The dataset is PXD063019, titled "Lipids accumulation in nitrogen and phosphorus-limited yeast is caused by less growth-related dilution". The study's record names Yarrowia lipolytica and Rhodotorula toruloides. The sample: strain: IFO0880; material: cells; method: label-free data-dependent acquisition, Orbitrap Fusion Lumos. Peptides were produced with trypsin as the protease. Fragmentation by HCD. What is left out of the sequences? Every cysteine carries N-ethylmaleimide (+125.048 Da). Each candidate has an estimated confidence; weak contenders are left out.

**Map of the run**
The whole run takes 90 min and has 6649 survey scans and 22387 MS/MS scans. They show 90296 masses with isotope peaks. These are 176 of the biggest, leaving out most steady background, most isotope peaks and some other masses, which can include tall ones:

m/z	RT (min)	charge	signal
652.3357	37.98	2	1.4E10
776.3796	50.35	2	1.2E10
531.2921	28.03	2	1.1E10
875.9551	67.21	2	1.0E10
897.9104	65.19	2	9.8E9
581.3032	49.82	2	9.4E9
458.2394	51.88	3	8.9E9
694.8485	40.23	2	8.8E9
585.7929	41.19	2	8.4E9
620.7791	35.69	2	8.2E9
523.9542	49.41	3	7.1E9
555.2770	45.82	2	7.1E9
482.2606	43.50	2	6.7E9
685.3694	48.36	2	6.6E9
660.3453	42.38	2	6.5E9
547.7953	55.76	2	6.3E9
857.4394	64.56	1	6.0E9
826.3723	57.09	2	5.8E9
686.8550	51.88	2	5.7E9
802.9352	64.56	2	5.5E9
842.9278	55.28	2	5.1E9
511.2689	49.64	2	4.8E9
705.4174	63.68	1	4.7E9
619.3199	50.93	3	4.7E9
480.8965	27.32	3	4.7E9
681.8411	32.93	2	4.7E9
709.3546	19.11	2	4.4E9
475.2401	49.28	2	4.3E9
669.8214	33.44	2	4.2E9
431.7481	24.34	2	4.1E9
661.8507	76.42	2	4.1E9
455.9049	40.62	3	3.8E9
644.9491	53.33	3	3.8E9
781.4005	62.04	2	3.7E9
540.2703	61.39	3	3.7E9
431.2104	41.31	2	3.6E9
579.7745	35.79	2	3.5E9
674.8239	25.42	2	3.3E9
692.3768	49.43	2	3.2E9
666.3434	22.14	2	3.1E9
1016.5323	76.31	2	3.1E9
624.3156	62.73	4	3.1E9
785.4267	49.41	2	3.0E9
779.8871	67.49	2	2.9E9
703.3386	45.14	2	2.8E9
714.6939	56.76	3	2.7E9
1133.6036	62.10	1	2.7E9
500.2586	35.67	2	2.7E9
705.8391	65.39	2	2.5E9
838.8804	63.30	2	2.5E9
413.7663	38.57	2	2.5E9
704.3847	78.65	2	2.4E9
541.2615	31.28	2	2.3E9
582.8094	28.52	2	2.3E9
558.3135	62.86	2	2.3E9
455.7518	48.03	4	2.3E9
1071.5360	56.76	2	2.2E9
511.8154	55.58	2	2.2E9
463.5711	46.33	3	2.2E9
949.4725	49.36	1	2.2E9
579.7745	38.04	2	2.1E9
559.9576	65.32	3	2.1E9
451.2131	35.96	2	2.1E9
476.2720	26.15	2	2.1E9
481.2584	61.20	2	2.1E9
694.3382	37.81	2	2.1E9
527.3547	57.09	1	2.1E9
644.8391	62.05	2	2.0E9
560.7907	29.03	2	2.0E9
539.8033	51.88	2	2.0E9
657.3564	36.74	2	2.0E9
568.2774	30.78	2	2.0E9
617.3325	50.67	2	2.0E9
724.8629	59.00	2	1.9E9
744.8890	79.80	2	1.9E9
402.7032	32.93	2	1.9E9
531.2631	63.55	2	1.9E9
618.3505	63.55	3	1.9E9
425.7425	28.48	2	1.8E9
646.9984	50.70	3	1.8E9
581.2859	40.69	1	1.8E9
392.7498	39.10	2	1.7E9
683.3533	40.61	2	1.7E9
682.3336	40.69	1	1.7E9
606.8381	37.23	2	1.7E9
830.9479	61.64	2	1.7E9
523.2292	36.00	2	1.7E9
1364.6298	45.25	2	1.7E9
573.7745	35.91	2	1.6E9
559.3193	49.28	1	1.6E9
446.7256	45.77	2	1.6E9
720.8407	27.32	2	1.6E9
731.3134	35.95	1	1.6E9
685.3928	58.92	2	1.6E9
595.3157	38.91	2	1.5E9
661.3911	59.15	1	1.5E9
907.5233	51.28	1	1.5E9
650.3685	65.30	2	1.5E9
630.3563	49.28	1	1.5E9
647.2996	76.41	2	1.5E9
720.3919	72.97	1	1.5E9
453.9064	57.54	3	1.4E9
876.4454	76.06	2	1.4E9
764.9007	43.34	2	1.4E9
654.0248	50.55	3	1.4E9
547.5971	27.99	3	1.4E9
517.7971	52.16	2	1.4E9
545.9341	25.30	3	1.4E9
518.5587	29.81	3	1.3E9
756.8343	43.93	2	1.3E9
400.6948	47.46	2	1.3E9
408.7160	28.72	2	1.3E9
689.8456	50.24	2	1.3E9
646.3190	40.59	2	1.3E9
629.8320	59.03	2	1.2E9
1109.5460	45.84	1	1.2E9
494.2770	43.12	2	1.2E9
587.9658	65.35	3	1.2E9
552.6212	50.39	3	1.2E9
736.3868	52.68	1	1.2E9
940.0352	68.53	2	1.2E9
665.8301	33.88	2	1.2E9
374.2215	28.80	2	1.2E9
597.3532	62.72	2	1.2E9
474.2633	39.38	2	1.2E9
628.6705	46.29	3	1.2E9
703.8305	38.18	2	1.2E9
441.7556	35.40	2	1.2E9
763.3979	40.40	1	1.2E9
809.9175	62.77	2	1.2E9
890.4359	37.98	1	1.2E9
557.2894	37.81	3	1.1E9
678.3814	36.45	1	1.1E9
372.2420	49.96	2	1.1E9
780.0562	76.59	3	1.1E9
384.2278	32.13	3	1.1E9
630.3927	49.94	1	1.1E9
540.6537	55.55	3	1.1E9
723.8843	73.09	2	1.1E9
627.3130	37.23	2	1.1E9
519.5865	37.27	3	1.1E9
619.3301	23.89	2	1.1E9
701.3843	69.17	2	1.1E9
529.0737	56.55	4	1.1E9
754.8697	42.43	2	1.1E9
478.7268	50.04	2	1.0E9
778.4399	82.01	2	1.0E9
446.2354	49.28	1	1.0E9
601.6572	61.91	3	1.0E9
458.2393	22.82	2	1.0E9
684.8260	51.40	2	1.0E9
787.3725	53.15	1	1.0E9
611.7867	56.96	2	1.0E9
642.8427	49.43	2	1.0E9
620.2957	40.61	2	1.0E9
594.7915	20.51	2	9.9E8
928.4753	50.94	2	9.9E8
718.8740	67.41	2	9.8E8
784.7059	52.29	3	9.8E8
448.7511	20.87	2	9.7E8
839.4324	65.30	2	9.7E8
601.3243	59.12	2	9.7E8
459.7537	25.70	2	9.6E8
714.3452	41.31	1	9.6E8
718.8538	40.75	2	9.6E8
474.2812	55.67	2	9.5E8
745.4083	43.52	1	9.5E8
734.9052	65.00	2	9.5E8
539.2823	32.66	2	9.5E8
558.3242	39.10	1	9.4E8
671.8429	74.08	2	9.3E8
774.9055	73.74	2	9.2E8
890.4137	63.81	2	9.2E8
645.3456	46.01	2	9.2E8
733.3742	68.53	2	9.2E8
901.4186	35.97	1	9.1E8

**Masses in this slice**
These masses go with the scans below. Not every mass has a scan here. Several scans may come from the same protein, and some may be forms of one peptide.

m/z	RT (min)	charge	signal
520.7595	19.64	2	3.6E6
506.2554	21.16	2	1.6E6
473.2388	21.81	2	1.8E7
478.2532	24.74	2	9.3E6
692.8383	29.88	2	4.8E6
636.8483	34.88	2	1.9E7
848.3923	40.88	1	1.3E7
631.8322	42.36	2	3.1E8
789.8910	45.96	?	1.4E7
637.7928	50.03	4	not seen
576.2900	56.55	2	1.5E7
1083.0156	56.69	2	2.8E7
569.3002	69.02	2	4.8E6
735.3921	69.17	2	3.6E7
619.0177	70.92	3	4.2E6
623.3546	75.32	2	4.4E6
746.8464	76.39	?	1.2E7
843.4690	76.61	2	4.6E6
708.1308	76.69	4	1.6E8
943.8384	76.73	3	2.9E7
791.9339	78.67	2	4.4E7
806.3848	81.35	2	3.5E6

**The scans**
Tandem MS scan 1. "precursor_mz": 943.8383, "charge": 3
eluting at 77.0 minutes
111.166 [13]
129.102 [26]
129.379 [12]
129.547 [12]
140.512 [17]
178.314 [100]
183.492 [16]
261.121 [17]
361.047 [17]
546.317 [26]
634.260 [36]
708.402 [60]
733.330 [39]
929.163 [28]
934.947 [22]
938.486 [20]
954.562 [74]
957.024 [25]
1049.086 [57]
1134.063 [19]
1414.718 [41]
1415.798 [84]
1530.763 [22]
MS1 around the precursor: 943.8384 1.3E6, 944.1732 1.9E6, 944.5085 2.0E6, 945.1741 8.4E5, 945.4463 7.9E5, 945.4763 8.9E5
Peaks accounted for: 954.562 -> y9, 546.317 -> y10++ +H, 1415.798 -> y14, 708.402 -> y14++, 957.024 -> y19++, 1049.086 -> y21++ +LA, 634.260 -> b5, 733.330 -> b6 +V, 1414.718 -> b13, 938.486 -> b18++, 129.102 -> y1-H2O
ID: FFSDHVLANLQAAPGAVHPIVQADAIK
Est. probability: 0.60
Protein: BY PROTMAP: gi|342319758|gb|EGU11705.1| putative Importin-alpha export receptor [Rhodotorula glutinis ATCC 204091] (FGENESH: predicted gene_6.484, A0A0K3CKF9), if the peptide is right

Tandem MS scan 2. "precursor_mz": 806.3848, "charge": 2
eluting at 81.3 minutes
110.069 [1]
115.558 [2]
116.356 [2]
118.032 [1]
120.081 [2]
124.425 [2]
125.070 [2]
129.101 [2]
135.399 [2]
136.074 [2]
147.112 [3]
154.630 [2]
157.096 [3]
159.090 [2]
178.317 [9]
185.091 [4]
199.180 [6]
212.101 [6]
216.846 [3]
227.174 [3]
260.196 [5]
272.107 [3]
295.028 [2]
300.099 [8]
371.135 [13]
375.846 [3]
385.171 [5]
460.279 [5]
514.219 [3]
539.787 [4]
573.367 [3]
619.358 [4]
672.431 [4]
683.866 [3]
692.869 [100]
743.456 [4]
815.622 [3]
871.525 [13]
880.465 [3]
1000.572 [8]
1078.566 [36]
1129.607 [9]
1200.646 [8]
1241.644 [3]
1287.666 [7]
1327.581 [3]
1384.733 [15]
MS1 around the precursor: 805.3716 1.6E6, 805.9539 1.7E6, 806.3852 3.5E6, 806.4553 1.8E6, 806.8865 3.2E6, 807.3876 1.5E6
Peaks accounted for: 619.358 -> y5, 880.465 -> y7 +NF, 1078.566 -> y9 +PT, 539.787 -> y9++, 1241.644 -> y10 +Y, 300.099 -> b2 +AC, 371.135 -> b3 +A, 272.107 -> a2, 120.081 -> Imm-F, 136.074 -> Imm-Y
ID: ACAYPTNFPLSFR
Est. probability: 0.90
Protein: Uncharacterized protein (FGENESH: predicted gene_2.99, A0A0K3C5S7)

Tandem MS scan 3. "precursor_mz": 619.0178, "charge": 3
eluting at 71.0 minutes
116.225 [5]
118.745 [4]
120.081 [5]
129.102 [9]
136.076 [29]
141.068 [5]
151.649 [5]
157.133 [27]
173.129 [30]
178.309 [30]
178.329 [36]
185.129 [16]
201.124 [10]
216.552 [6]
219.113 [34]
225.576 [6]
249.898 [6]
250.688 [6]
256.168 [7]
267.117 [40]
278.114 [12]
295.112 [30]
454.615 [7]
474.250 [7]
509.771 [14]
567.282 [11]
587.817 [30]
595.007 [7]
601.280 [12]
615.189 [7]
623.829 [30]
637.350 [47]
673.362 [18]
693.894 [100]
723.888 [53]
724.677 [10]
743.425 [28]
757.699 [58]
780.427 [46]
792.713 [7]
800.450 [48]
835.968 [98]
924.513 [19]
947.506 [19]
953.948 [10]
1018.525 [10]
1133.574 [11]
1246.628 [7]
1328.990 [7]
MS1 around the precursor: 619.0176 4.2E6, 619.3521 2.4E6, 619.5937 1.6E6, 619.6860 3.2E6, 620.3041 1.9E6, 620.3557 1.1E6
Peaks accounted for: 587.817 -> y11++, 637.350 -> y12++ +V, 693.894 -> y13++ +L, 743.425 -> y14++ +V, 800.450 -> y15++ +N, 835.968 -> y16++ +A, 185.129 -> b2 +AL, 256.168 -> b3 +A, 157.133 -> a2
ID: ALANVLVSTLSPDAATRR
Est. probability: 0.90
Protein: BY PROTMAP: gi|342319758|gb|EGU11705.1| putative Importin-alpha export receptor [Rhodotorula glutinis ATCC 204091] (FGENESH: predicted gene_6.484, A0A0K3CKF9)

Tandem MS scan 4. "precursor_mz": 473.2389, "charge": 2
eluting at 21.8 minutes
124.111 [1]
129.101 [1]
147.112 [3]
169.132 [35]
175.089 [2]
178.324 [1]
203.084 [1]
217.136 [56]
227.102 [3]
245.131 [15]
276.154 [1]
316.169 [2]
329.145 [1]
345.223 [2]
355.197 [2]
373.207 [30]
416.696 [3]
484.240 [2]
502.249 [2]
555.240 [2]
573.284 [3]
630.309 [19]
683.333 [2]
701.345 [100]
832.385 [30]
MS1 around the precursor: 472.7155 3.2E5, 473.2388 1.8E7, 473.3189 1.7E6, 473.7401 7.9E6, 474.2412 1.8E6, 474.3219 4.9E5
Peaks accounted for: 147.112 -> y1 +K, 276.154 -> y2 +E, 373.207 -> y3 +P, 502.249 -> y4 +E, 573.284 -> y5 +A, 630.309 -> y6 +G, 701.345 -> y7 +A, 832.385 -> y8 +M, 416.696 -> y8++, 245.131 -> b2 +IM, 316.169 -> b3 +A, 129.101 -> y1-H2O, 355.197 -> y3-H2O, 484.240 -> y4-H2O, 683.333 -> y7-H2O, 217.136 -> a2, 175.089 -> internal MA-CO, 203.084 -> internal MA, 227.102 -> internal EP, 329.145 -> internal AGAE
ID: IMAGAEPEK
Est. probability: 0.99
Protein: BY PROTMAP: gi|342319153|gb|EGU11103.1| VHS domain-containing protein [Rhodotorula glutinis ATCC 204091] (FGENESH: predicted gene_10.309, A0A0K3CQX8)

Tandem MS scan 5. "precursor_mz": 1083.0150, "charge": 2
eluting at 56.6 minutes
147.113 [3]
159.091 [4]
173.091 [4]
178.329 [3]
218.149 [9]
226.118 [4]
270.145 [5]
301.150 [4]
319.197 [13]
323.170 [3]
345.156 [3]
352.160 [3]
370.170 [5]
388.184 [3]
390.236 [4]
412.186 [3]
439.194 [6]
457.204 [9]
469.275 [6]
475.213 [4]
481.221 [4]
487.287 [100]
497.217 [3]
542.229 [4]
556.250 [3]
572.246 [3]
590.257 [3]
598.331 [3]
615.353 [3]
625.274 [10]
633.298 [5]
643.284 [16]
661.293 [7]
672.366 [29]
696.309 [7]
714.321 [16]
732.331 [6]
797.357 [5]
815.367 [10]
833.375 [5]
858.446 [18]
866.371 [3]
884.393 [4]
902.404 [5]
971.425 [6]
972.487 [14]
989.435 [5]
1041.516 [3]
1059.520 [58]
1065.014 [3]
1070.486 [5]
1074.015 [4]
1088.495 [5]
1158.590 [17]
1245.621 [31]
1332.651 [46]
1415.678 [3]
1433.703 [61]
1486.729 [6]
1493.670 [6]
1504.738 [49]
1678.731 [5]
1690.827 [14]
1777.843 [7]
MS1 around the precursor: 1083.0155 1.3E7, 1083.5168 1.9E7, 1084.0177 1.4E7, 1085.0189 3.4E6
Peaks accounted for: 147.113 -> y1 +K, 218.149 -> y2 +A, 319.197 -> y3 +T, 390.236 -> y4 +A, 487.287 -> y5 +P, 615.353 -> y6 +Q, 672.366 -> y7 +G, 858.446 -> y8 +W, 972.487 -> y9 +N, 1059.520 -> y10 +S, 1158.590 -> y11 +V, 1245.621 -> y12 +S, 1332.651 -> y13 +S, 1433.703 -> y14 +T, 1504.738 -> y15 +A, 1690.827 -> y16 +W, 1777.843 -> y17 +S, 173.091 -> b2 +AT, 301.150 -> b4 +AG, 388.184 -> b5 +S, 475.213 -> b6 +S, 661.293 -> b7 +W, 732.331 -> b8 +A, 833.375 -> b9 +T, 1493.670 -> b15, 1678.731 -> b17 +GQ, 469.275 -> y5-H2O, 1041.516 -> y10-H2O, 1415.678 -> y14-H2O, 1486.729 -> y15-H2O, 226.118 -> b3-H2O, 370.170 -> b5-H2O, 457.204 -> b6-H2O, 643.284 -> b7-H2O, 714.321 -> b8-H2O, 815.367 -> b9-H2O, 902.404 -> b10-H2O, 989.435 -> b11-H2O, 1088.495 -> b12-H2O, 633.298 -> a7, 1074.015 -> precursor-H2O++, 270.145 -> internal PAT, 345.156 -> internal SWA, 159.091 -> Imm-W
ID: ATAGSSWATSSVSNWGQPATAK
Est. probability: 0.99
Protein: BY PROTMAP: gi|342319153|gb|EGU11103.1| VHS domain-containing protein [Rhodotorula glutinis ATCC 204091] (FGENESH: predicted gene_10.309, A0A0K3CQX8)

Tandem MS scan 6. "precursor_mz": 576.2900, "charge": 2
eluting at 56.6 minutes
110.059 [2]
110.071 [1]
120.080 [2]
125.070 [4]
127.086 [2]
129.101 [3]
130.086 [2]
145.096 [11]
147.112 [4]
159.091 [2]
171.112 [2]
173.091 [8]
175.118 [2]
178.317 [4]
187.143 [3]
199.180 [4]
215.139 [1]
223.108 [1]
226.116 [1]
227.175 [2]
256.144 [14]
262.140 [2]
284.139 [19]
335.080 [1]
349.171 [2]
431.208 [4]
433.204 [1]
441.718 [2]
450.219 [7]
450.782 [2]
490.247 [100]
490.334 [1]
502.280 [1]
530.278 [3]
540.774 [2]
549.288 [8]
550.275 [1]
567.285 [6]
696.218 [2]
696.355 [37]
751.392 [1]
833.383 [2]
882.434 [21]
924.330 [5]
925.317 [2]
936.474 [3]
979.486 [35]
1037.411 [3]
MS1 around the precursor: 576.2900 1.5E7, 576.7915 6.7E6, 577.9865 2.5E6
Peaks accounted for: 147.112 -> y1 +K, 262.140 -> y2 +D, 349.171 -> y3 +S, 450.219 -> y4 +T, 549.288 -> y5 +V, 696.355 -> y6 +F, 882.434 -> y7 +W, 441.718 -> y7++, 979.486 -> y8 +P, 490.247 -> y8++, 540.774 -> y9++ +T, 173.091 -> b2 +AT, 129.101 -> y1-H2O, 130.086 -> y1-NH3, 433.204 -> y7-NH3++, 145.096 -> a2, 567.285 -> precursor-H2O++, 256.144 -> internal PW-CO, 284.139 -> internal PW, 431.208 -> internal PWF, 530.278 -> internal PWFV, 120.080 -> Imm-F, 159.091 -> Imm-W
ID: ATPWFVTSDK
Est. probability: 0.99
Protein: Putative vacuolar membrane protein (AAT19DRAFT_14184, A0A2T0AAY2)

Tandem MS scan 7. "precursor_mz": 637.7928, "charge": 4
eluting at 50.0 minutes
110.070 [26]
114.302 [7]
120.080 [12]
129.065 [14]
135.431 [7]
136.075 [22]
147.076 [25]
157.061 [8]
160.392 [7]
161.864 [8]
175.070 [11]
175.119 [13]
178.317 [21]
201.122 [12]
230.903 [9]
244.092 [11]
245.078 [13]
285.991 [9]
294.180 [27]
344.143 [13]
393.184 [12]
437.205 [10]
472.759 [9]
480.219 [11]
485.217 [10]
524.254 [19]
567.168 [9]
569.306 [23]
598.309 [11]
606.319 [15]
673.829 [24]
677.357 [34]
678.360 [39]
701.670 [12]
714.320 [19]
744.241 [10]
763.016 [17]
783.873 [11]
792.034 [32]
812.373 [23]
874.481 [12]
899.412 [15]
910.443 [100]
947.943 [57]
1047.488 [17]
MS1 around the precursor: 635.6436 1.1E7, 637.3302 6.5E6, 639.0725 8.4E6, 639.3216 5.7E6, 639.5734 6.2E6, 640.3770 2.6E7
Peaks accounted for: 175.119 -> y1 +R, 714.320 -> y6, 910.443 -> y8 +PV, 1047.488 -> y9 +H, 524.254 -> y9++, 673.829 -> y12++ +DAL, 783.873 -> y14++ +GY, 812.373 -> y15++ +G, 899.412 -> y17++ +SS, 947.943 -> y18++ +P, 701.670 -> y20+++ +HA, 175.070 -> b2 +SS, 763.016 -> b23+++, 792.034 -> b24+++ +S, 157.061 -> b2-H2O, 244.092 -> b3-H2O, 147.076 -> a2, 393.184 -> internal PSHA, 110.070 -> Imm-H, 120.080 -> Imm-F, 136.075 -> Imm-Y
ID: SSSPSHAPSSGGYDALHPVMFSSSR
Est. probability: 0.99
Protein: BY PROTMAP: gi|472587821|gb|EMS25317.1| phospholipase A-2-activating protein [Rhodosporidium toruloides NP11] gi|647398882|emb|CDR43145.1| RHTO0S07e08812g1_1 [Rhodosporidium toruloides] (FGENESH: predicted gene_7.296, A0A0K3CHT3)

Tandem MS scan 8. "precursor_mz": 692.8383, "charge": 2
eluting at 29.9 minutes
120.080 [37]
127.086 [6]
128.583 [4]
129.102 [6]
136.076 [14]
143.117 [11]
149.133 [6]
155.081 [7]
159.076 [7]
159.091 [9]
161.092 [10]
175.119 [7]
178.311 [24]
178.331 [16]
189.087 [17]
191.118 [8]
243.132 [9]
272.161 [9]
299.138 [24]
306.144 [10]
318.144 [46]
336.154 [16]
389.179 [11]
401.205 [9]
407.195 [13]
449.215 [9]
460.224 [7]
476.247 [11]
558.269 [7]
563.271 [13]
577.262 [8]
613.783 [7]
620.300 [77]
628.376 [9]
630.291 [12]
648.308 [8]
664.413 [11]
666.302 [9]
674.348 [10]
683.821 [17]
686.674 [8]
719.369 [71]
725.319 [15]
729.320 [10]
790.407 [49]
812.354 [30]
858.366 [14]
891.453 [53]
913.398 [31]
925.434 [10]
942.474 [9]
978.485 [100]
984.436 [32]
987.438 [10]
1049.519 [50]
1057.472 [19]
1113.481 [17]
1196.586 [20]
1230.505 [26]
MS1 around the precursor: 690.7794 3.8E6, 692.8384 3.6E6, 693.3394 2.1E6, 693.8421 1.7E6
Peaks accounted for: 476.247 -> y5, 563.271 -> y6 +S, 620.300 -> y7 +G, 719.369 -> y8 +V, 790.407 -> y9 +A, 891.453 -> y10 +T, 978.485 -> y11 +S, 1049.519 -> y12 +A, 1196.586 -> y13 +F, 189.087 -> b2 +TS, 336.154 -> b3 +F, 407.195 -> b4 +A, 666.302 -> b7 +STA, 129.102 -> y1-H2O, 318.144 -> b3-H2O, 389.179 -> b4-H2O, 577.262 -> b6-H2O, 648.308 -> b7-H2O, 161.092 -> a2, 159.076 -> internal AS, 272.161 -> internal TAV, 306.144 -> internal SFA, 120.080 -> Imm-F
ID: TSFASTAVGSSNGAK
Est. probability: 0.99
Protein: BY PROTMAP: gi|647403152|emb|CDR49310.1| RHTO0S25e00980g1_1 [Rhodosporidium toruloides] (FGENESH: predicted gene_9.391, A0A0K3CHP5)

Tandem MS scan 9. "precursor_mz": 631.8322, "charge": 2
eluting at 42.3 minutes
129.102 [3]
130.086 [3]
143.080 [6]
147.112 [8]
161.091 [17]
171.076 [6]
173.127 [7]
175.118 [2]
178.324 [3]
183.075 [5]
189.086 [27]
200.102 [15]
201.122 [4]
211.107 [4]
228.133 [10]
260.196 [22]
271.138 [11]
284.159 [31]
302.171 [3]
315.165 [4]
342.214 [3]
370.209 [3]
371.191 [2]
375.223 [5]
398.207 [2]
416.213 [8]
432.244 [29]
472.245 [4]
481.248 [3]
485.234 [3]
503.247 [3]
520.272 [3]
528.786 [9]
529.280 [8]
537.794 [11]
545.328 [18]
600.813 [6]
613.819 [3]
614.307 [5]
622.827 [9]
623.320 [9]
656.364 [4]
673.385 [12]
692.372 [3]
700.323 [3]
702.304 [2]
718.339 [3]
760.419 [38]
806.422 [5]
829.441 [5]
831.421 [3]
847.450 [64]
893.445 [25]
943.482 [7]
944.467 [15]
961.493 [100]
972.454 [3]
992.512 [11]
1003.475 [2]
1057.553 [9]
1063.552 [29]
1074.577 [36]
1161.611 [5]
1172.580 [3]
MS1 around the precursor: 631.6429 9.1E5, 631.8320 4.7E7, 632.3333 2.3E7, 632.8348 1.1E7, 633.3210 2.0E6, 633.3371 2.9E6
Peaks accounted for: 147.112 -> y1 +K, 260.196 -> y2 +L, 375.223 -> y3 +D, 432.244 -> y4 +G, 545.328 -> y5 +I, 673.385 -> y6 +Q, 760.419 -> y7 +S, 847.450 -> y8 +S, 961.493 -> y9 +N, 481.248 -> y9++, 1074.577 -> y10 +L, 537.794 -> y10++, 1161.611 -> y11 +S, 189.086 -> b2 +TS, 302.171 -> b3 +L, 416.213 -> b4 +N, 503.247 -> b5 +S, 718.339 -> b7 +SQ, 831.421 -> b8 +I, 1003.475 -> b10 +GD, 129.102 -> y1-H2O, 130.086 -> y1-NH3, 656.364 -> y6-NH3, 829.441 -> y8-H2O, 943.482 -> y9-H2O, 944.467 -> y9-NH3, 472.245 -> y9-H2O++, 1057.553 -> y10-NH3, 528.786 -> y10-H2O++, 529.280 -> y10-NH3++, 171.076 -> b2-H2O, 284.159 -> b3-H2O, 398.207 -> b4-H2O, 485.234 -> b5-H2O, 700.323 -> b7-H2O, 161.091 -> a2, 622.827 -> precursor-H2O++, 623.320 -> precursor-NH3++, 173.127 -> internal SL-CO, 201.122 -> internal SL, 228.133 -> internal LN, 315.165 -> internal SLN
ID: TSLNSSQIGDLK
Est. probability: 0.99
Protein: BY PROTMAP: gi|472587821|gb|EMS25317.1| phospholipase A-2-activating protein [Rhodosporidium toruloides NP11] gi|647398882|emb|CDR43145.1| RHTO0S07e08812g1_1 [Rhodosporidium toruloides] (FGENESH: predicted gene_7.296, A0A0K3CHT3)

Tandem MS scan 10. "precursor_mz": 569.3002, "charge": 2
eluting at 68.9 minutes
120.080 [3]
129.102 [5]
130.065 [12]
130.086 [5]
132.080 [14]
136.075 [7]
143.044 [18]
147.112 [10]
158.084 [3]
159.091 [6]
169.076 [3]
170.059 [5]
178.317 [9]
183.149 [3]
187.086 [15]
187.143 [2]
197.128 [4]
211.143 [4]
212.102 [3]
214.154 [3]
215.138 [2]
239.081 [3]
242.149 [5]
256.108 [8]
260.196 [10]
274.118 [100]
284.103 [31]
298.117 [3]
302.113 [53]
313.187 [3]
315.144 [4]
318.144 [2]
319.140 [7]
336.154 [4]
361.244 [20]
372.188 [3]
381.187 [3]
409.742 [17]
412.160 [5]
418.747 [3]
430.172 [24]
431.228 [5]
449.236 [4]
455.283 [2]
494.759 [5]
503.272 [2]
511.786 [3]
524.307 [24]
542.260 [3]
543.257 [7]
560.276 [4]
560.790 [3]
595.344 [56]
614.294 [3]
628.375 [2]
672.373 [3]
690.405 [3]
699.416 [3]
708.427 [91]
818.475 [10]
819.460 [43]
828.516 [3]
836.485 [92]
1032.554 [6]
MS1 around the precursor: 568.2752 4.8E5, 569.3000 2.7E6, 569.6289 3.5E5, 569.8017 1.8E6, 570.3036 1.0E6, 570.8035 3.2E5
Peaks accounted for: 147.112 -> y1 +K, 260.196 -> y2 +L, 361.244 -> y3 +T, 524.307 -> y4 +Y, 595.344 -> y5 +A, 708.427 -> y6 +L, 836.485 -> y7 +Q, 418.747 -> y7++, 511.786 -> y8++ +W, 302.113 -> b2 +DW, 430.172 -> b3 +Q, 543.257 -> b4 +L, 614.294 -> b5 +A, 129.102 -> y1-H2O, 130.086 -> y1-NH3, 818.475 -> y7-H2O, 819.460 -> y7-NH3, 409.742 -> y7-H2O++, 503.272 -> y8-NH3++, 284.103 -> b2-H2O, 412.160 -> b3-H2O, 274.118 -> a2, 560.790 -> precursor-NH3++, 187.143 -> internal TL-CO, 197.128 -> internal TL-H2O, 214.154 -> internal QL-CO, 215.138 -> internal TL, 242.149 -> internal QL, 313.187 -> internal QLA, 315.144 -> internal WQ, 318.144 -> internal AYT-H2O, 336.154 -> internal AYT, 449.236 -> internal LAYT, 136.075 -> Imm-Y, 159.091 -> Imm-W
ID: DWQLAYTLK
Est. probability: 0.99
Protein: BY PROTMAP: gi|472587821|gb|EMS25317.1| phospholipase A-2-activating protein [Rhodosporidium toruloides NP11] gi|647398882|emb|CDR43145.1| RHTO0S07e08812g1_1 [Rhodosporidium toruloides] (FGENESH: predicted gene_7.296, A0A0K3CHT3)

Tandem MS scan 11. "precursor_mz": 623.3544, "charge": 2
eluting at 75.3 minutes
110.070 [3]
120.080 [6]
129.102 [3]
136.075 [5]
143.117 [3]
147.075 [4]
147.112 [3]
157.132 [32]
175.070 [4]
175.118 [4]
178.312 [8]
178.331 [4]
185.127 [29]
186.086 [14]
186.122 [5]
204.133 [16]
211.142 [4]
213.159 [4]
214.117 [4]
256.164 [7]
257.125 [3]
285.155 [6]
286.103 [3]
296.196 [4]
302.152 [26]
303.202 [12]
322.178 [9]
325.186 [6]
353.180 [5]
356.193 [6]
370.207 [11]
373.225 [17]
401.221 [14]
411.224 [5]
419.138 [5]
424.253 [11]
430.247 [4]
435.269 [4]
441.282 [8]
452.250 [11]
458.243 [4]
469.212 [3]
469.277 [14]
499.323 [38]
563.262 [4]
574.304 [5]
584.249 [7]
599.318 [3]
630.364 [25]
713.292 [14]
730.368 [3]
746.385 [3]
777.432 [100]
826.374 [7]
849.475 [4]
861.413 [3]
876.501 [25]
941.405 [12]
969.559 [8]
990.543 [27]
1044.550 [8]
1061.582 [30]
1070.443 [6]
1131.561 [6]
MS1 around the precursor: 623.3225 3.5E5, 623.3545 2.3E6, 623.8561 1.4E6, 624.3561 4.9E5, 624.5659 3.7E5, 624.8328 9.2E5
Peaks accounted for: 147.112 -> y1 +K, 204.133 -> y2 +G, 303.202 -> y3 +V, 499.323 -> y5 +PV, 630.364 -> y6 +M, 777.432 -> y7 +F, 876.501 -> y8 +V, 990.543 -> y9 +N, 1061.582 -> y10 +A, 185.127 -> b2 +AL, 256.164 -> b3 +A, 370.207 -> b4 +N, 469.277 -> b5 +V, 129.102 -> y1-H2O, 186.122 -> y2-H2O, 1044.550 -> y10-NH3, 353.180 -> b4-NH3, 452.250 -> b5-NH3, 599.318 -> b6-NH3, 157.132 -> a2, 441.282 -> a5, 186.086 -> internal AN, 214.117 -> internal NV, 285.155 -> internal ANV, 296.196 -> internal PVV, 120.080 -> Imm-F
ID: ALANVFMPVVGK
Est. probability: 0.99
Protein: BY PROTMAP: gi|472587821|gb|EMS25317.1| phospholipase A-2-activating protein [Rhodosporidium toruloides NP11] gi|647398882|emb|CDR43145.1| RHTO0S07e08812g1_1 [Rhodosporidium toruloides] (FGENESH: predicted gene_7.296, A0A0K3CHT3)

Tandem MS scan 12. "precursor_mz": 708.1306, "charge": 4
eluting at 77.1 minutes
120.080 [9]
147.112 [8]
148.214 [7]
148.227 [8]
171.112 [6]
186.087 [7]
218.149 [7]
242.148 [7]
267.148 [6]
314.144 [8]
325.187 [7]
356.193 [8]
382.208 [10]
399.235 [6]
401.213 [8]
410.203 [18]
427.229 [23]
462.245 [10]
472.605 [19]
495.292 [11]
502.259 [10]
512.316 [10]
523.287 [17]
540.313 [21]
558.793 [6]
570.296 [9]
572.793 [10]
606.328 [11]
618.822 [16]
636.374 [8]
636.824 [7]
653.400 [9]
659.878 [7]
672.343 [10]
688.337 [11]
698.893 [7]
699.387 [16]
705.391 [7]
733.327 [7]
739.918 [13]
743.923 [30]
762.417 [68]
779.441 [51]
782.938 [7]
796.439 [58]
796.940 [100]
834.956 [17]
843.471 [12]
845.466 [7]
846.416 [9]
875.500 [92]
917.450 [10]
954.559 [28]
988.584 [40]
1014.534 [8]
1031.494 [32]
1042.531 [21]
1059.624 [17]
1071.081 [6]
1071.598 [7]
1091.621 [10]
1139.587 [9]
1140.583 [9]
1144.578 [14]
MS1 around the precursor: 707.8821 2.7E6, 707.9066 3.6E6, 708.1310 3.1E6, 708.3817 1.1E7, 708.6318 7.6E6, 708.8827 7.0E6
Peaks accounted for: 147.112 -> y1 +K, 954.559 -> y9, 1091.621 -> y10 +H, 659.878 -> y13++ +GAV, 472.605 -> y14+++ +P, 743.923 -> y15++ +A, 779.441 -> y16++ +A, 843.471 -> y17++ +Q, 733.327 -> b6, 846.416 -> b7 +L, 917.450 -> b8 +A, 1031.494 -> b9 +N, 1144.578 -> b10 +L, 572.793 -> b10++, 636.824 -> b11++ +Q, 672.343 -> b12++ +A, 834.956 -> y17-NH3++, 267.148 -> a2, 325.187 -> internal PGAV, 356.193 -> internal NLQ, 427.229 -> internal ANLQ, 462.245 -> internal PGAVH, 120.080 -> Imm-F
ID: FFSDHVLANLQAAPGAVHPIVQADAIK
Est. probability: 0.90
Protein: BY PROTMAP: gi|342319758|gb|EGU11705.1| putative Importin-alpha export receptor [Rhodotorula glutinis ATCC 204091] (FGENESH: predicted gene_6.484, A0A0K3CKF9)

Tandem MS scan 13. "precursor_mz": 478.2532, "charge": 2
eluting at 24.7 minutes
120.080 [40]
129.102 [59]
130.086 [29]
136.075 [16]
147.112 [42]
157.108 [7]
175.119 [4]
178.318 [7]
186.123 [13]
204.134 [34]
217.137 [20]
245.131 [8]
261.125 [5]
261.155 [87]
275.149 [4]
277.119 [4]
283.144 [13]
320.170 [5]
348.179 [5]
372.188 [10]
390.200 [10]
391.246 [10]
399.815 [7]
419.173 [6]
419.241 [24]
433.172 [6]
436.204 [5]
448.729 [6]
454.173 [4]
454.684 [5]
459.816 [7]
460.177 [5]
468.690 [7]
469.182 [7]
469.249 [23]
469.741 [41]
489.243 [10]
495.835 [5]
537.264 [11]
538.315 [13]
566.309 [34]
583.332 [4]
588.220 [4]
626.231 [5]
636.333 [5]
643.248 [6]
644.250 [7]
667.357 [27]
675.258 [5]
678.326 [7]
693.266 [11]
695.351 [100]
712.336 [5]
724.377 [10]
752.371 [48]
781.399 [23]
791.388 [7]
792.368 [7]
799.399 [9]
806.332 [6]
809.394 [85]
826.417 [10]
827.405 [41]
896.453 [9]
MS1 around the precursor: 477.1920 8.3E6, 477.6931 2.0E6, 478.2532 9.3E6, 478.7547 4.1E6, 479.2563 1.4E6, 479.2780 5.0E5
Peaks accounted for: 147.112 -> y1 +K, 204.134 -> y2 +G, 261.155 -> y3 +G, 390.200 -> y4 +E, 537.264 -> y5 +F, 636.333 -> y6 +V, 799.399 -> y7 +Y, 320.170 -> b2 +RY, 419.241 -> b3 +V, 566.309 -> b4 +F, 695.351 -> b5 +E, 348.179 -> b5++, 752.371 -> b6 +G, 809.394 -> b7 +G, 129.102 -> y1-H2O, 130.086 -> y1-NH3, 186.123 -> y2-H2O, 372.188 -> y4-H2O, 678.326 -> b5-NH3, 791.388 -> b7-H2O, 792.368 -> b7-NH3, 391.246 -> a3, 538.315 -> a4, 667.357 -> a5, 724.377 -> a6, 781.399 -> a7, 469.249 -> precursor-H2O++, 469.741 -> precursor-NH3++, 277.119 -> internal FE, 120.080 -> Imm-F, 136.075 -> Imm-Y
ID: RYVFEGGK
Est. probability: 0.99
Protein: Uncharacterized protein (FGENESH: predicted gene_2.99, A0A0K3C5S7)

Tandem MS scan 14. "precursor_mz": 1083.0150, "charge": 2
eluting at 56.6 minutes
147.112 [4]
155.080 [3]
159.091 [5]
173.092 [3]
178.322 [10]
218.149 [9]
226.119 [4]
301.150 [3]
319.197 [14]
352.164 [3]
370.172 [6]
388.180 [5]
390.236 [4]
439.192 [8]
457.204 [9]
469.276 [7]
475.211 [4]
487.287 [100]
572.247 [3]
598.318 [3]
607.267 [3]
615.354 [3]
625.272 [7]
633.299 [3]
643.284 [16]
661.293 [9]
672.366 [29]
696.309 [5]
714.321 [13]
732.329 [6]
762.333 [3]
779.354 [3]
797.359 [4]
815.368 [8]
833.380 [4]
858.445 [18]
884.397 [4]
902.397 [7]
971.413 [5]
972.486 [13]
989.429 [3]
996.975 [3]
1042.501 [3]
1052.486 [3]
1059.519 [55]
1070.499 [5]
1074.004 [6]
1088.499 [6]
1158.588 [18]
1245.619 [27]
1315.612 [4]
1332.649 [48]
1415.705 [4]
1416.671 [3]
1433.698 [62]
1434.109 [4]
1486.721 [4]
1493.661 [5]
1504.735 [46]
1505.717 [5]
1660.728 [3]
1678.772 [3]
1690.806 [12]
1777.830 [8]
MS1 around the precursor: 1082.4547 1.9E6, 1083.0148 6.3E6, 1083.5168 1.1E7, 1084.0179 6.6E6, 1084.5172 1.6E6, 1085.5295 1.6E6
Same precursor as scan 5 and at about the same time. The peaks in common include scan 5's y9, y10, y11, y12, y13, y14, y15 and y16.
Peaks accounted for: 147.112 -> y1 +K, 218.149 -> y2 +A, 319.197 -> y3 +T, 390.236 -> y4 +A, 487.287 -> y5 +P, 672.366 -> y7 +GQ, 858.445 -> y8 +W, 972.486 -> y9 +N, 1059.519 -> y10 +S, 1158.588 -> y11 +V, 1245.619 -> y12 +S, 1332.649 -> y13 +S, 1433.698 -> y14 +T, 1504.735 -> y15 +A, 1690.806 -> y16 +W, 996.975 -> y20++, 173.092 -> b2 +AT, 301.150 -> b4 +AG, 388.180 -> b5 +S, 475.211 -> b6 +S, 661.293 -> b7 +W, 732.329 -> b8 +A, 833.380 -> b9 +T, 1493.661 -> b15, 469.276 -> y5-H2O, 598.318 -> y6-NH3, 1042.501 -> y10-NH3, 1315.612 -> y13-NH3, 1416.671 -> y14-NH3, 1486.721 -> y15-H2O, 155.080 -> b2-H2O, 226.119 -> b3-H2O, 370.172 -> b5-H2O, 457.204 -> b6-H2O, 643.284 -> b7-H2O, 714.321 -> b8-H2O, 815.368 -> b9-H2O, 902.397 -> b10-H2O, 989.429 -> b11-H2O, 1088.499 -> b12-H2O, 1660.728 -> b17-H2O, 633.299 -> a7, 1074.004 -> precursor-H2O++, 159.091 -> Imm-W
ID: ATAGSSWATSSVSNWGQPATAK
Est. probability: 0.99
Protein: BY PROTMAP: gi|342319153|gb|EGU11103.1| VHS domain-containing protein [Rhodotorula glutinis ATCC 204091] (FGENESH: predicted gene_10.309, A0A0K3CQX8)

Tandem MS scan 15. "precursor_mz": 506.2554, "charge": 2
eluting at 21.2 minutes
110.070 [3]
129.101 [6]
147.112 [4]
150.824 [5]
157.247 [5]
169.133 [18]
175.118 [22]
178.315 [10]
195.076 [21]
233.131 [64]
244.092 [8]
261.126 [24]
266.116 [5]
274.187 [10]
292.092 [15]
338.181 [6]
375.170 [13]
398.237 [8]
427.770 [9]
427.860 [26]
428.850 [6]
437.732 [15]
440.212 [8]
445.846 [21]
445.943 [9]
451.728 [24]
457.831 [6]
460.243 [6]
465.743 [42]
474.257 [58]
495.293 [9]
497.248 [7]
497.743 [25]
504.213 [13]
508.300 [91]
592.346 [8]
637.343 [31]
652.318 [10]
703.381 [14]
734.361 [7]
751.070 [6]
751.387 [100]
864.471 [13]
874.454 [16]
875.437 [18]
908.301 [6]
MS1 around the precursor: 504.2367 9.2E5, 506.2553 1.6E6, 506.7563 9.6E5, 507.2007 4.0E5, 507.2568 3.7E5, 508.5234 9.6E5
Peaks accounted for: 175.118 -> y1 +R, 274.187 -> y2 +V, 508.300 -> y4 +PH, 637.343 -> y5 +E, 751.387 -> y6 +N, 864.471 -> y7 +L, 261.126 -> b2 +M[Oxidation]L, 375.170 -> b3 +N, 504.213 -> b4 +E, 734.361 -> y6-NH3, 440.212 -> b4-CH4SO, 233.131 -> a2, 474.257 -> precursor-CH4SO++, 497.248 -> precursor-H2O++, 497.743 -> precursor-NH3++, 244.092 -> internal NE, 110.070 -> Imm-H
ID: M[Oxidation]LNEPHVR
Est. probability: 0.99
Protein: BY PROTMAP: gi|342319758|gb|EGU11705.1| putative Importin-alpha export receptor [Rhodotorula glutinis ATCC 204091] (FGENESH: predicted gene_6.484, A0A0K3CKF9)

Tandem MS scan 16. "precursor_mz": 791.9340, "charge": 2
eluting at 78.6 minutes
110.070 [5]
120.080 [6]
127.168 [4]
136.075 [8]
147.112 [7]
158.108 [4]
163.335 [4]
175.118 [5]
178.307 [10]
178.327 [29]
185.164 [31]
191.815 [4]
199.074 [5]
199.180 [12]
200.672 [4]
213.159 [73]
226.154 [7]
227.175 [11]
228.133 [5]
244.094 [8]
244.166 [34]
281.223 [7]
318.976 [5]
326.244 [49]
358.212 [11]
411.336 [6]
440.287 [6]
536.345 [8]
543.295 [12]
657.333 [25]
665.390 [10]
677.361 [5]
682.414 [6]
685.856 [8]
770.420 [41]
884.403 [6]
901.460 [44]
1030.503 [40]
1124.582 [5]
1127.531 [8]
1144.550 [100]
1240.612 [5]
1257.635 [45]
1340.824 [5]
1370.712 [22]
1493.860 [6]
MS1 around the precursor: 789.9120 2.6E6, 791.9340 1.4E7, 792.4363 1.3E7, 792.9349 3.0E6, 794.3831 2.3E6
Peaks accounted for: 147.112 -> y1 +K, 244.166 -> y2 +P, 358.212 -> y3 +N, 543.295 -> y5 +NA, 657.333 -> y6 +N, 770.420 -> y7 +L, 901.460 -> y8 +M, 1030.503 -> y9 +E, 1144.550 -> y10 +N, 1257.635 -> y11 +L, 1370.712 -> y12 +L, 685.856 -> y12++, 213.159 -> b2 +VL, 326.244 -> b3 +L, 682.414 -> b6 +LNE, 226.154 -> y2-H2O, 1127.531 -> y10-NH3, 1240.612 -> y11-NH3, 536.345 -> b5-NH3, 665.390 -> b6-NH3, 185.164 -> a2, 199.180 -> internal LL-CO, 227.175 -> internal LL, 228.133 -> internal LN, 244.094 -> internal NE
ID: VLLLNEMLNNANPK
Est. probability: 0.99
Protein: BY PROTMAP: gi|342319153|gb|EGU11103.1| VHS domain-containing protein [Rhodotorula glutinis ATCC 204091] (FGENESH: predicted gene_10.309, A0A0K3CQX8)

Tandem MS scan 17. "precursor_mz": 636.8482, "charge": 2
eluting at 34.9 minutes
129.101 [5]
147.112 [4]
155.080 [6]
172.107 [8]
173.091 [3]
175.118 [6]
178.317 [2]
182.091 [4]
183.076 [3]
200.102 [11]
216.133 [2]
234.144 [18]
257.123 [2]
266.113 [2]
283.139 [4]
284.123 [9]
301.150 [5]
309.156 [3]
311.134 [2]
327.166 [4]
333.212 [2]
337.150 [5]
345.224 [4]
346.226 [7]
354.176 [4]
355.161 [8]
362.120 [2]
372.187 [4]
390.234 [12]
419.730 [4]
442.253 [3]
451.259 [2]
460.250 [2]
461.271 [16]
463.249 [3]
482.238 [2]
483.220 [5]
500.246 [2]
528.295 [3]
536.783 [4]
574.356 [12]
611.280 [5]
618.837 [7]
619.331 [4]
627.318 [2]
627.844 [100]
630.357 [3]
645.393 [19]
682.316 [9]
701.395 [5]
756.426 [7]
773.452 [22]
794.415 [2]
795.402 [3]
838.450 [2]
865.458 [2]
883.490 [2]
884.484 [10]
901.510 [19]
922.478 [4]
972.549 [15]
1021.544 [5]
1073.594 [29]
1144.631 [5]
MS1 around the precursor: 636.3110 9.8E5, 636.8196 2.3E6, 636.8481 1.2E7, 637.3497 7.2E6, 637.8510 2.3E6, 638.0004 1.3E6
Peaks accounted for: 147.112 -> y1 +K, 234.144 -> y2 +S, 333.212 -> y3 +V, 390.234 -> y4 +G, 461.271 -> y5 +A, 574.356 -> y6 +L, 645.393 -> y7 +A, 773.452 -> y8 +Q, 901.510 -> y9 +Q, 451.259 -> y9++, 972.549 -> y10 +A, 1073.594 -> y11 +T, 1144.631 -> y12 +A, 200.102 -> b2 +QA, 301.150 -> b3 +T, 372.187 -> b4 +A, 500.246 -> b5 +Q, 129.101 -> y1-H2O, 216.133 -> y2-H2O, 756.426 -> y8-NH3, 884.484 -> y9-NH3, 442.253 -> y9-H2O++, 528.295 -> y11-H2O++, 182.091 -> b2-H2O, 183.076 -> b2-NH3, 283.139 -> b3-H2O, 284.123 -> b3-NH3, 354.176 -> b4-H2O, 355.161 -> b4-NH3, 482.238 -> b5-H2O, 483.220 -> b5-NH3, 611.280 -> b6-NH3, 682.316 -> b7-NH3, 794.415 -> b8-H2O, 795.402 -> b8-NH3, 865.458 -> b9-H2O, 922.478 -> b10-H2O, 1021.544 -> b11-H2O, 172.107 -> a2, 627.844 -> precursor-H2O++, 155.080 -> internal AT-H2O, 173.091 -> internal AT, 257.123 -> internal QQ
ID: QATAQQALAGVSK
Est. probability: 0.99
Protein: F-type H+-transporting ATPase subunit g (FGENESH: predicted gene_1.635, A0A0K3C563)

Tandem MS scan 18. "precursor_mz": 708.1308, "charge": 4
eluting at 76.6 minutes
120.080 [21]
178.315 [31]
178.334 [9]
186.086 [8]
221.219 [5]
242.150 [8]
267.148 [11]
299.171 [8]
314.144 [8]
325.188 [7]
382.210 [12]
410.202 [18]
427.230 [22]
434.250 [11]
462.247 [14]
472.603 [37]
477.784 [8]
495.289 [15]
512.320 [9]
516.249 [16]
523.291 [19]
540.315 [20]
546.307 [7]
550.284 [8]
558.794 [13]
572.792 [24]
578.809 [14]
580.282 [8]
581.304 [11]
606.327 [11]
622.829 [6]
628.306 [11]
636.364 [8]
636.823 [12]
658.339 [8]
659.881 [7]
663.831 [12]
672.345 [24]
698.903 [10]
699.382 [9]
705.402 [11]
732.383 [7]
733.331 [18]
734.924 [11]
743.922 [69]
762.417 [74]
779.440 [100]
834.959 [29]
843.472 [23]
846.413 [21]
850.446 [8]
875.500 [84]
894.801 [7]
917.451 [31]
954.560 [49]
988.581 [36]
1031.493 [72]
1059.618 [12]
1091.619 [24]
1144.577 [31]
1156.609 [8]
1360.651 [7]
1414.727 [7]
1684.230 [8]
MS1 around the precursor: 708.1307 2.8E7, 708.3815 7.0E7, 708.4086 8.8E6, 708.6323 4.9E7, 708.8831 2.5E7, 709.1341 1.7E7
The same precursor as scan 12 and at about the same time. Recurring here: scan 12's b12++, y9, y10, y13++, y14+++, y15++, y16++ and y17++.
Peaks accounted for: 954.560 -> y9, 477.784 -> y9++, 1091.619 -> y10 +H, 659.881 -> y13++ +GAV, 472.603 -> y14+++ +P, 743.922 -> y15++ +A, 779.440 -> y16++ +A, 843.472 -> y17++ +Q, 733.331 -> b6, 846.413 -> b7 +L, 917.451 -> b8 +A, 1031.493 -> b9 +N, 516.249 -> b9++, 1144.577 -> b10 +L, 572.792 -> b10++, 636.823 -> b11++ +Q, 672.345 -> b12++ +A, 658.339 -> b19+++, 834.959 -> y17-NH3++, 628.306 -> b11-NH3++, 663.831 -> b12-NH3++, 267.148 -> a2, 186.086 -> internal AN, 299.171 -> internal LAN, 325.188 -> internal PGAV, 462.247 -> internal PGAVH, 120.080 -> Imm-F
ID: FFSDHVLANLQAAPGAVHPIVQADAIK
Est. probability: 0.99
Protein: BY PROTMAP: gi|342319758|gb|EGU11705.1| putative Importin-alpha export receptor [Rhodotorula glutinis ATCC 204091] (FGENESH: predicted gene_6.484, A0A0K3CKF9)
Probably co-isolated: LGANAILGVSMAVAK (2+), giving 242.150 -> b3, 427.230 -> b5, 540.315 -> b6, 606.327 -> y6, 762.417 -> y8, 875.500 -> y9, 988.581 -> y10, 1059.618 -> y11

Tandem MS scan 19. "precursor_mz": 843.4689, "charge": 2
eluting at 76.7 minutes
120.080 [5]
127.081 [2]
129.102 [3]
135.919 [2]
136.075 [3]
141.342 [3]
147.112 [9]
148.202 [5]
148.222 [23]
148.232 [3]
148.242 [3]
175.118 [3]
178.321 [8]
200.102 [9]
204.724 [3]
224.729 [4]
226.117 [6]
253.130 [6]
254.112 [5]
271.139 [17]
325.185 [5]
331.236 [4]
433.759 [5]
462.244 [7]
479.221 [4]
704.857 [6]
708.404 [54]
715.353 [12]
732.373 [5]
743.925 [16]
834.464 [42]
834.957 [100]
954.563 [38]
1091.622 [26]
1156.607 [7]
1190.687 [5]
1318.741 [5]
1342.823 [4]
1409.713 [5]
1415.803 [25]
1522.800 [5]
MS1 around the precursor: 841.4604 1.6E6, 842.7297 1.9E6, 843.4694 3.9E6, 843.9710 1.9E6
Relative to scan 12, this peptide measures about 1143.57 Da lighter. The peaks in common include that scan's y1, y9, y10 and y15++.
Peaks accounted for: 147.112 -> y1 +K, 331.236 -> y3 +AI, 954.563 -> y9, 1091.622 -> y10 +H, 1190.687 -> y11 +V, 1318.741 -> y13 +GA, 1415.803 -> y14 +P, 708.404 -> y14++, 743.925 -> y15++ +A, 200.102 -> b2 +QA, 271.139 -> b3 +A, 732.373 -> b8, 129.102 -> y1-H2O, 253.130 -> b3-H2O, 254.112 -> b3-NH3, 479.221 -> b6-NH3, 715.353 -> b8-NH3, 1409.713 -> b15-NH3, 704.857 -> b15-H2O++, 1522.800 -> b16-NH3, 834.464 -> precursor-H2O++, 834.957 -> precursor-NH3++, 226.117 -> internal APG, 325.185 -> internal PGAV, 462.244 -> internal PGAVH
ID: QAAPGAVHPIVQADAIK
Est. probability: 0.99
Protein: BY PROTMAP: gi|342319758|gb|EGU11705.1| putative Importin-alpha export receptor [Rhodotorula glutinis ATCC 204091] (FGENESH: predicted gene_6.484, A0A0K3CKF9)

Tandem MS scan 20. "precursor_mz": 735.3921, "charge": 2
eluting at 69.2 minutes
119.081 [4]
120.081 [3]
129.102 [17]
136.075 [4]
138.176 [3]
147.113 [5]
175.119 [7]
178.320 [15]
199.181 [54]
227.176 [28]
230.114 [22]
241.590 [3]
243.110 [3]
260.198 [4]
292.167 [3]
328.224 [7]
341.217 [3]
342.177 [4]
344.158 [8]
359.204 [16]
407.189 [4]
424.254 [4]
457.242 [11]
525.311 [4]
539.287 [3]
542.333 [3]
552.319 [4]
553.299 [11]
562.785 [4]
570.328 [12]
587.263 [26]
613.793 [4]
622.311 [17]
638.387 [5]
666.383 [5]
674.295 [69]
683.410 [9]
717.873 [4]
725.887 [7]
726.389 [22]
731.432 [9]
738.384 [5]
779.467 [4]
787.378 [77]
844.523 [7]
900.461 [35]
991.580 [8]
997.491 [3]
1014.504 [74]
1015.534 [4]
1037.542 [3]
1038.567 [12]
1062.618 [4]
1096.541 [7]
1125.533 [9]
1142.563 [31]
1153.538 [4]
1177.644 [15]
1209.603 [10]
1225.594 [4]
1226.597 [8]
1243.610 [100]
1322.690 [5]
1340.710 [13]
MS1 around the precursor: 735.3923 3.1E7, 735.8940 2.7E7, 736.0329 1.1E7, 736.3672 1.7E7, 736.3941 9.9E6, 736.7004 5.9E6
Peaks accounted for: 175.119 -> y1 +R, 359.204 -> y3 +PS, 587.263 -> y4 +C, 674.295 -> y5 +S, 787.378 -> y6 +L, 900.461 -> y7 +L, 1014.504 -> y8 +N, 1142.563 -> y9 +Q, 1243.610 -> y10 +T, 622.311 -> y10++, 227.176 -> b2 +LI, 328.224 -> b3 +T, 570.328 -> b5 +QN, 683.410 -> b6 +L, 342.177 -> y3-NH3, 1125.533 -> y9-NH3, 562.785 -> y9-H2O++, 1225.594 -> y10-H2O, 613.793 -> y10-NH3++, 552.319 -> b5-H2O, 553.299 -> b5-NH3, 666.383 -> b6-NH3, 779.467 -> b7-NH3, 199.181 -> a2, 542.333 -> a5, 726.389 -> precursor-H2O++, 230.114 -> internal TQ, 243.110 -> internal QN, 341.217 -> internal NLL, 344.158 -> internal TQN, 457.242 -> internal ITQN
ID: LITQNLLSCPSR
Est. probability: 0.99
Protein: Uncharacterized protein (FGENESH: predicted gene_2.99, A0A0K3C5S7)

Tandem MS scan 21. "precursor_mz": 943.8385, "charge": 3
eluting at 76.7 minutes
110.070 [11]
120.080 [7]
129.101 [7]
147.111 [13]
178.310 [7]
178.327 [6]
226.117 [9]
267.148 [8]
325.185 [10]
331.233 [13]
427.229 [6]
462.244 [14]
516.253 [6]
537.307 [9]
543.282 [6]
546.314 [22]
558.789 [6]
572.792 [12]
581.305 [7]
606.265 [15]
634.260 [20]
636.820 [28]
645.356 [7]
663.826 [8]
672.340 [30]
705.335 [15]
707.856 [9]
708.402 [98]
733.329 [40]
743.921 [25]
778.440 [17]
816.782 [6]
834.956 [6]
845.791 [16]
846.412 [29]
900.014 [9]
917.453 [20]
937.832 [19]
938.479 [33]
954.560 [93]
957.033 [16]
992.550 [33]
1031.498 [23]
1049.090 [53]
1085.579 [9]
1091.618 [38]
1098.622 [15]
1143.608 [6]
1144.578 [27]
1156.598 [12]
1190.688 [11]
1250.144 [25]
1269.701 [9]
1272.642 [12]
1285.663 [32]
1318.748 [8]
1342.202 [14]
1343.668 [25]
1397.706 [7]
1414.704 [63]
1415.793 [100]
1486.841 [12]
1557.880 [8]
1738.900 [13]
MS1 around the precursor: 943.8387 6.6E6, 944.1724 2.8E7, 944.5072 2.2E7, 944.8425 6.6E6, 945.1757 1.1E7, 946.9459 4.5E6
The same neutral mass as scan 12, at another charge and at about the same time. The peaks in common include that scan's b10, b10++, b11++, b12++, y1, y9, y10 and y15++.
Peaks accounted for: 147.111 -> y1 +K, 331.233 -> y3 +AI, 645.356 -> y6 +QAD, 954.560 -> y9 +PIV, 1091.618 -> y10 +H, 546.314 -> y10++, 1190.688 -> y11 +V, 1318.748 -> y13 +GA, 1415.793 -> y14 +P, 708.402 -> y14++, 1486.841 -> y15 +A, 743.921 -> y15++, 1557.880 -> y16 +A, 900.014 -> y18++ +LQ, 957.033 -> y19++ +N, 992.550 -> y20++ +A, 1049.090 -> y21++ +L, 1098.622 -> y22++ +V, 816.782 -> y24+++ +DH, 845.791 -> y25+++ +S, 634.260 -> b5, 733.329 -> b6 +V, 846.412 -> b7 +L, 917.453 -> b8 +A, 1031.498 -> b9 +N, 516.253 -> b9++, 1144.578 -> b10 +L, 572.792 -> b10++, 1272.642 -> b11 +Q, 636.820 -> b11++, 1343.668 -> b12 +A, 672.340 -> b12++, 1414.704 -> b13 +A, 707.856 -> b13++, 1738.900 -> b17, 938.479 -> b18++ +H, 1250.144 -> b24++, 1285.663 -> b25++ +A, 1342.202 -> b26++ +I, 129.101 -> y1-H2O, 537.307 -> y10-H2O++, 834.956 -> y17-NH3++, 663.826 -> b12-NH3++, 267.148 -> a2, 606.265 -> a5, 705.335 -> a6, 937.832 -> precursor-H2O+++, 226.117 -> internal APG, 325.185 -> internal PGAV, 427.229 -> internal ANLQ, 462.244 -> internal PGAVH, 110.070 -> Imm-H, 120.080 -> Imm-F
ID: FFSDHVLANLQAAPGAVHPIVQADAIK
Est. probability: 0.99
Protein: BY PROTMAP: gi|342319758|gb|EGU11705.1| putative Importin-alpha export receptor [Rhodotorula glutinis ATCC 204091] (FGENESH: predicted gene_6.484, A0A0K3CKF9)

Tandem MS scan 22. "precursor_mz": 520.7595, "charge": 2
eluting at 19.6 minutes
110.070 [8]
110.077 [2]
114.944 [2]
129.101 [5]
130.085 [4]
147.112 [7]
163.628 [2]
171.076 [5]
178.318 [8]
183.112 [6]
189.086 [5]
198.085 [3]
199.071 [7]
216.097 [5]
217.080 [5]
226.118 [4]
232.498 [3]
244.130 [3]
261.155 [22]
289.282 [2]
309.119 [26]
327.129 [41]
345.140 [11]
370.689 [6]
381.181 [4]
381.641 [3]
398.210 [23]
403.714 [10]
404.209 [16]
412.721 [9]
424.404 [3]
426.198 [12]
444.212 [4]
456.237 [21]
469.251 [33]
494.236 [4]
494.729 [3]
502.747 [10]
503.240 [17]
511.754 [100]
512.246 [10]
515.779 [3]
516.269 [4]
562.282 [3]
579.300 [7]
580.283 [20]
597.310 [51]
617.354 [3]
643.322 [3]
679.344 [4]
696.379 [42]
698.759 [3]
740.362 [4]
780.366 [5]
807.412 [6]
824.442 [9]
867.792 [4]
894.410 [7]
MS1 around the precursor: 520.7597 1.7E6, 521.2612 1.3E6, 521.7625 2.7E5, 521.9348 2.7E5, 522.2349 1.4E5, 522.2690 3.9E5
Peaks accounted for: 147.112 -> y1 +K, 261.155 -> y3 +GG, 398.210 -> y4 +H, 597.310 -> y6 +AQ, 444.212 -> b5, 780.366 -> b8 +AQH, 894.410 -> b10 +GG, 129.101 -> y1-H2O, 130.085 -> y1-NH3, 244.130 -> y3-NH3, 381.181 -> y4-NH3, 580.283 -> y6-NH3, 426.198 -> b5-H2O, 511.754 -> precursor-H2O++, 512.246 -> precursor-NH3++, 110.070 -> Imm-H
ID: ATPSSAQHGGK
Est. probability: 0.20
Alternatives: SQQDIHANK, probability 0.15
Protein: GAF domain-containing protein (Rt10032_c01g0486, A0A511K7Z6), if the peptide is right

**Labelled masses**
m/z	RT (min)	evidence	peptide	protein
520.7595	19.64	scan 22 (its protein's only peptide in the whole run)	ATPSSAQHGGK (only a guess)	GAF domain-containing protein (A0A511K7Z6), if the peptide is right (rests on one peptide)
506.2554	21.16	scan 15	M[Oxidation]LNEPHVR	BY PROTMAP: gi|342319758|gb|EGU11705.1| putative Importin-alpha export receptor [Rhodotorula glutinis ATCC 204091] (A0A0K3CKF9)
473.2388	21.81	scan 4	IMAGAEPEK	BY PROTMAP: gi|342319153|gb|EGU11103.1| VHS domain-containing protein [Rhodotorula glutinis ATCC 204091] (A0A0K3CQX8)
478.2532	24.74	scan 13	RYVFEGGK	Uncharacterized protein (A0A0K3C5S7)
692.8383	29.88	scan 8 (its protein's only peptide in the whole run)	TSFASTAVGSSNGAK	BY PROTMAP: gi|647403152|emb|CDR49310.1| RHTO0S25e00980g1_1 [Rhodosporidium toruloides] (A0A0K3CHP5) (rests on one peptide)
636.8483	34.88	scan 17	QATAQQALAGVSK	F-type H+-transporting ATPase subunit g (A0A0K3C563)
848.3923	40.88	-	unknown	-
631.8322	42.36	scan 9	TSLNSSQIGDLK	BY PROTMAP: gi|472587821|gb|EMS25317.1| phospholipase A-2-activating protein [Rhodosporidium toruloides NP11] gi|647398882|emb|CDR43145.1| RHTO0S07e08812g1_1 [Rhodosporidium toruloides] (A0A0K3CHT3)
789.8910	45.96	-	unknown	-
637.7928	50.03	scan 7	SSSPSHAPSSGGYDALHPVMFSSSR	BY PROTMAP: gi|472587821|gb|EMS25317.1| phospholipase A-2-activating protein [Rhodosporidium toruloides NP11] gi|647398882|emb|CDR43145.1| RHTO0S07e08812g1_1 [Rhodosporidium toruloides] (A0A0K3CHT3)
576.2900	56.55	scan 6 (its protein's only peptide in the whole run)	ATPWFVTSDK	Putative vacuolar membrane protein (A0A2T0AAY2) (rests on one peptide)
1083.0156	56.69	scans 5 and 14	ATAGSSWATSSVSNWGQPATAK	BY PROTMAP: gi|342319153|gb|EGU11103.1| VHS domain-containing protein [Rhodotorula glutinis ATCC 204091] (A0A0K3CQX8)
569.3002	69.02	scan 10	DWQLAYTLK	BY PROTMAP: gi|472587821|gb|EMS25317.1| phospholipase A-2-activating protein [Rhodosporidium toruloides NP11] gi|647398882|emb|CDR43145.1| RHTO0S07e08812g1_1 [Rhodosporidium toruloides] (A0A0K3CHT3)
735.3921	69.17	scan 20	LITQNLLSCPSR	Uncharacterized protein (A0A0K3C5S7)
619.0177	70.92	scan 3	ALANVLVSTLSPDAATRR	BY PROTMAP: gi|342319758|gb|EGU11705.1| putative Importin-alpha export receptor [Rhodotorula glutinis ATCC 204091] (A0A0K3CKF9)
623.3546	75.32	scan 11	ALANVFMPVVGK	BY PROTMAP: gi|472587821|gb|EMS25317.1| phospholipase A-2-activating protein [Rhodosporidium toruloides NP11] gi|647398882|emb|CDR43145.1| RHTO0S07e08812g1_1 [Rhodosporidium toruloides] (A0A0K3CHT3)
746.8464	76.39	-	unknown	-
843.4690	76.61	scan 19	QAAPGAVHPIVQADAIK	BY PROTMAP: gi|342319758|gb|EGU11705.1| putative Importin-alpha export receptor [Rhodotorula glutinis ATCC 204091] (A0A0K3CKF9)
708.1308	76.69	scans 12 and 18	FFSDHVLANLQAAPGAVHPIVQADAIK	BY PROTMAP: gi|342319758|gb|EGU11705.1| putative Importin-alpha export receptor [Rhodotorula glutinis ATCC 204091] (A0A0K3CKF9)
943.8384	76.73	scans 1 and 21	FFSDHVLANLQAAPGAVHPIVQADAIK	BY PROTMAP: gi|342319758|gb|EGU11705.1| putative Importin-alpha export receptor [Rhodotorula glutinis ATCC 204091] (A0A0K3CKF9)
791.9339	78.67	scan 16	VLLLNEMLNNANPK	BY PROTMAP: gi|342319153|gb|EGU11103.1| VHS domain-containing protein [Rhodotorula glutinis ATCC 204091] (A0A0K3CQX8)
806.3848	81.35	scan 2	ACAYPTNFPLSFR	Uncharacterized protein (A0A0K3C5S7)

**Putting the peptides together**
- Scans 2, 13 and 20: 3 peptides of Uncharacterized protein (FGENESH: predicted gene_2.99, A0A0K3C5S7). These scans cover residues 4-28 and 617-624 of its 744 residues.
- Scans 3, 12, 15, 18, 19 and 21: 4 peptides of BY PROTMAP: gi|342319758|gb|EGU11705.1| putative Importin-alpha export receptor [Rhodotorula glutinis ATCC 204091] (FGENESH: predicted gene_6.484, A0A0K3CKF9). These scans cover residues 43-60, 501-527 and 905-912 of its 1023 residues. Scan 1 may belong here too.
- Scans 4, 5, 14 and 16: 3 peptides of BY PROTMAP: gi|342319153|gb|EGU11103.1| VHS domain-containing protein [Rhodotorula glutinis ATCC 204091] (FGENESH: predicted gene_10.309, A0A0K3CQX8). These scans cover residues 7-28, 229-237 and 256-269 of its 539 residues.
- Scans 7, 9, 10 and 11: 4 peptides of BY PROTMAP: gi|472587821|gb|EMS25317.1| phospholipase A-2-activating protein [Rhodosporidium toruloides NP11] gi|647398882|emb|CDR43145.1| RHTO0S07e08812g1_1 [Rhodosporidium toruloides] (FGENESH: predicted gene_7.296, A0A0K3CHT3). These scans cover residues 36-60, 187-195, 382-393 and 704-715 of its 838 residues.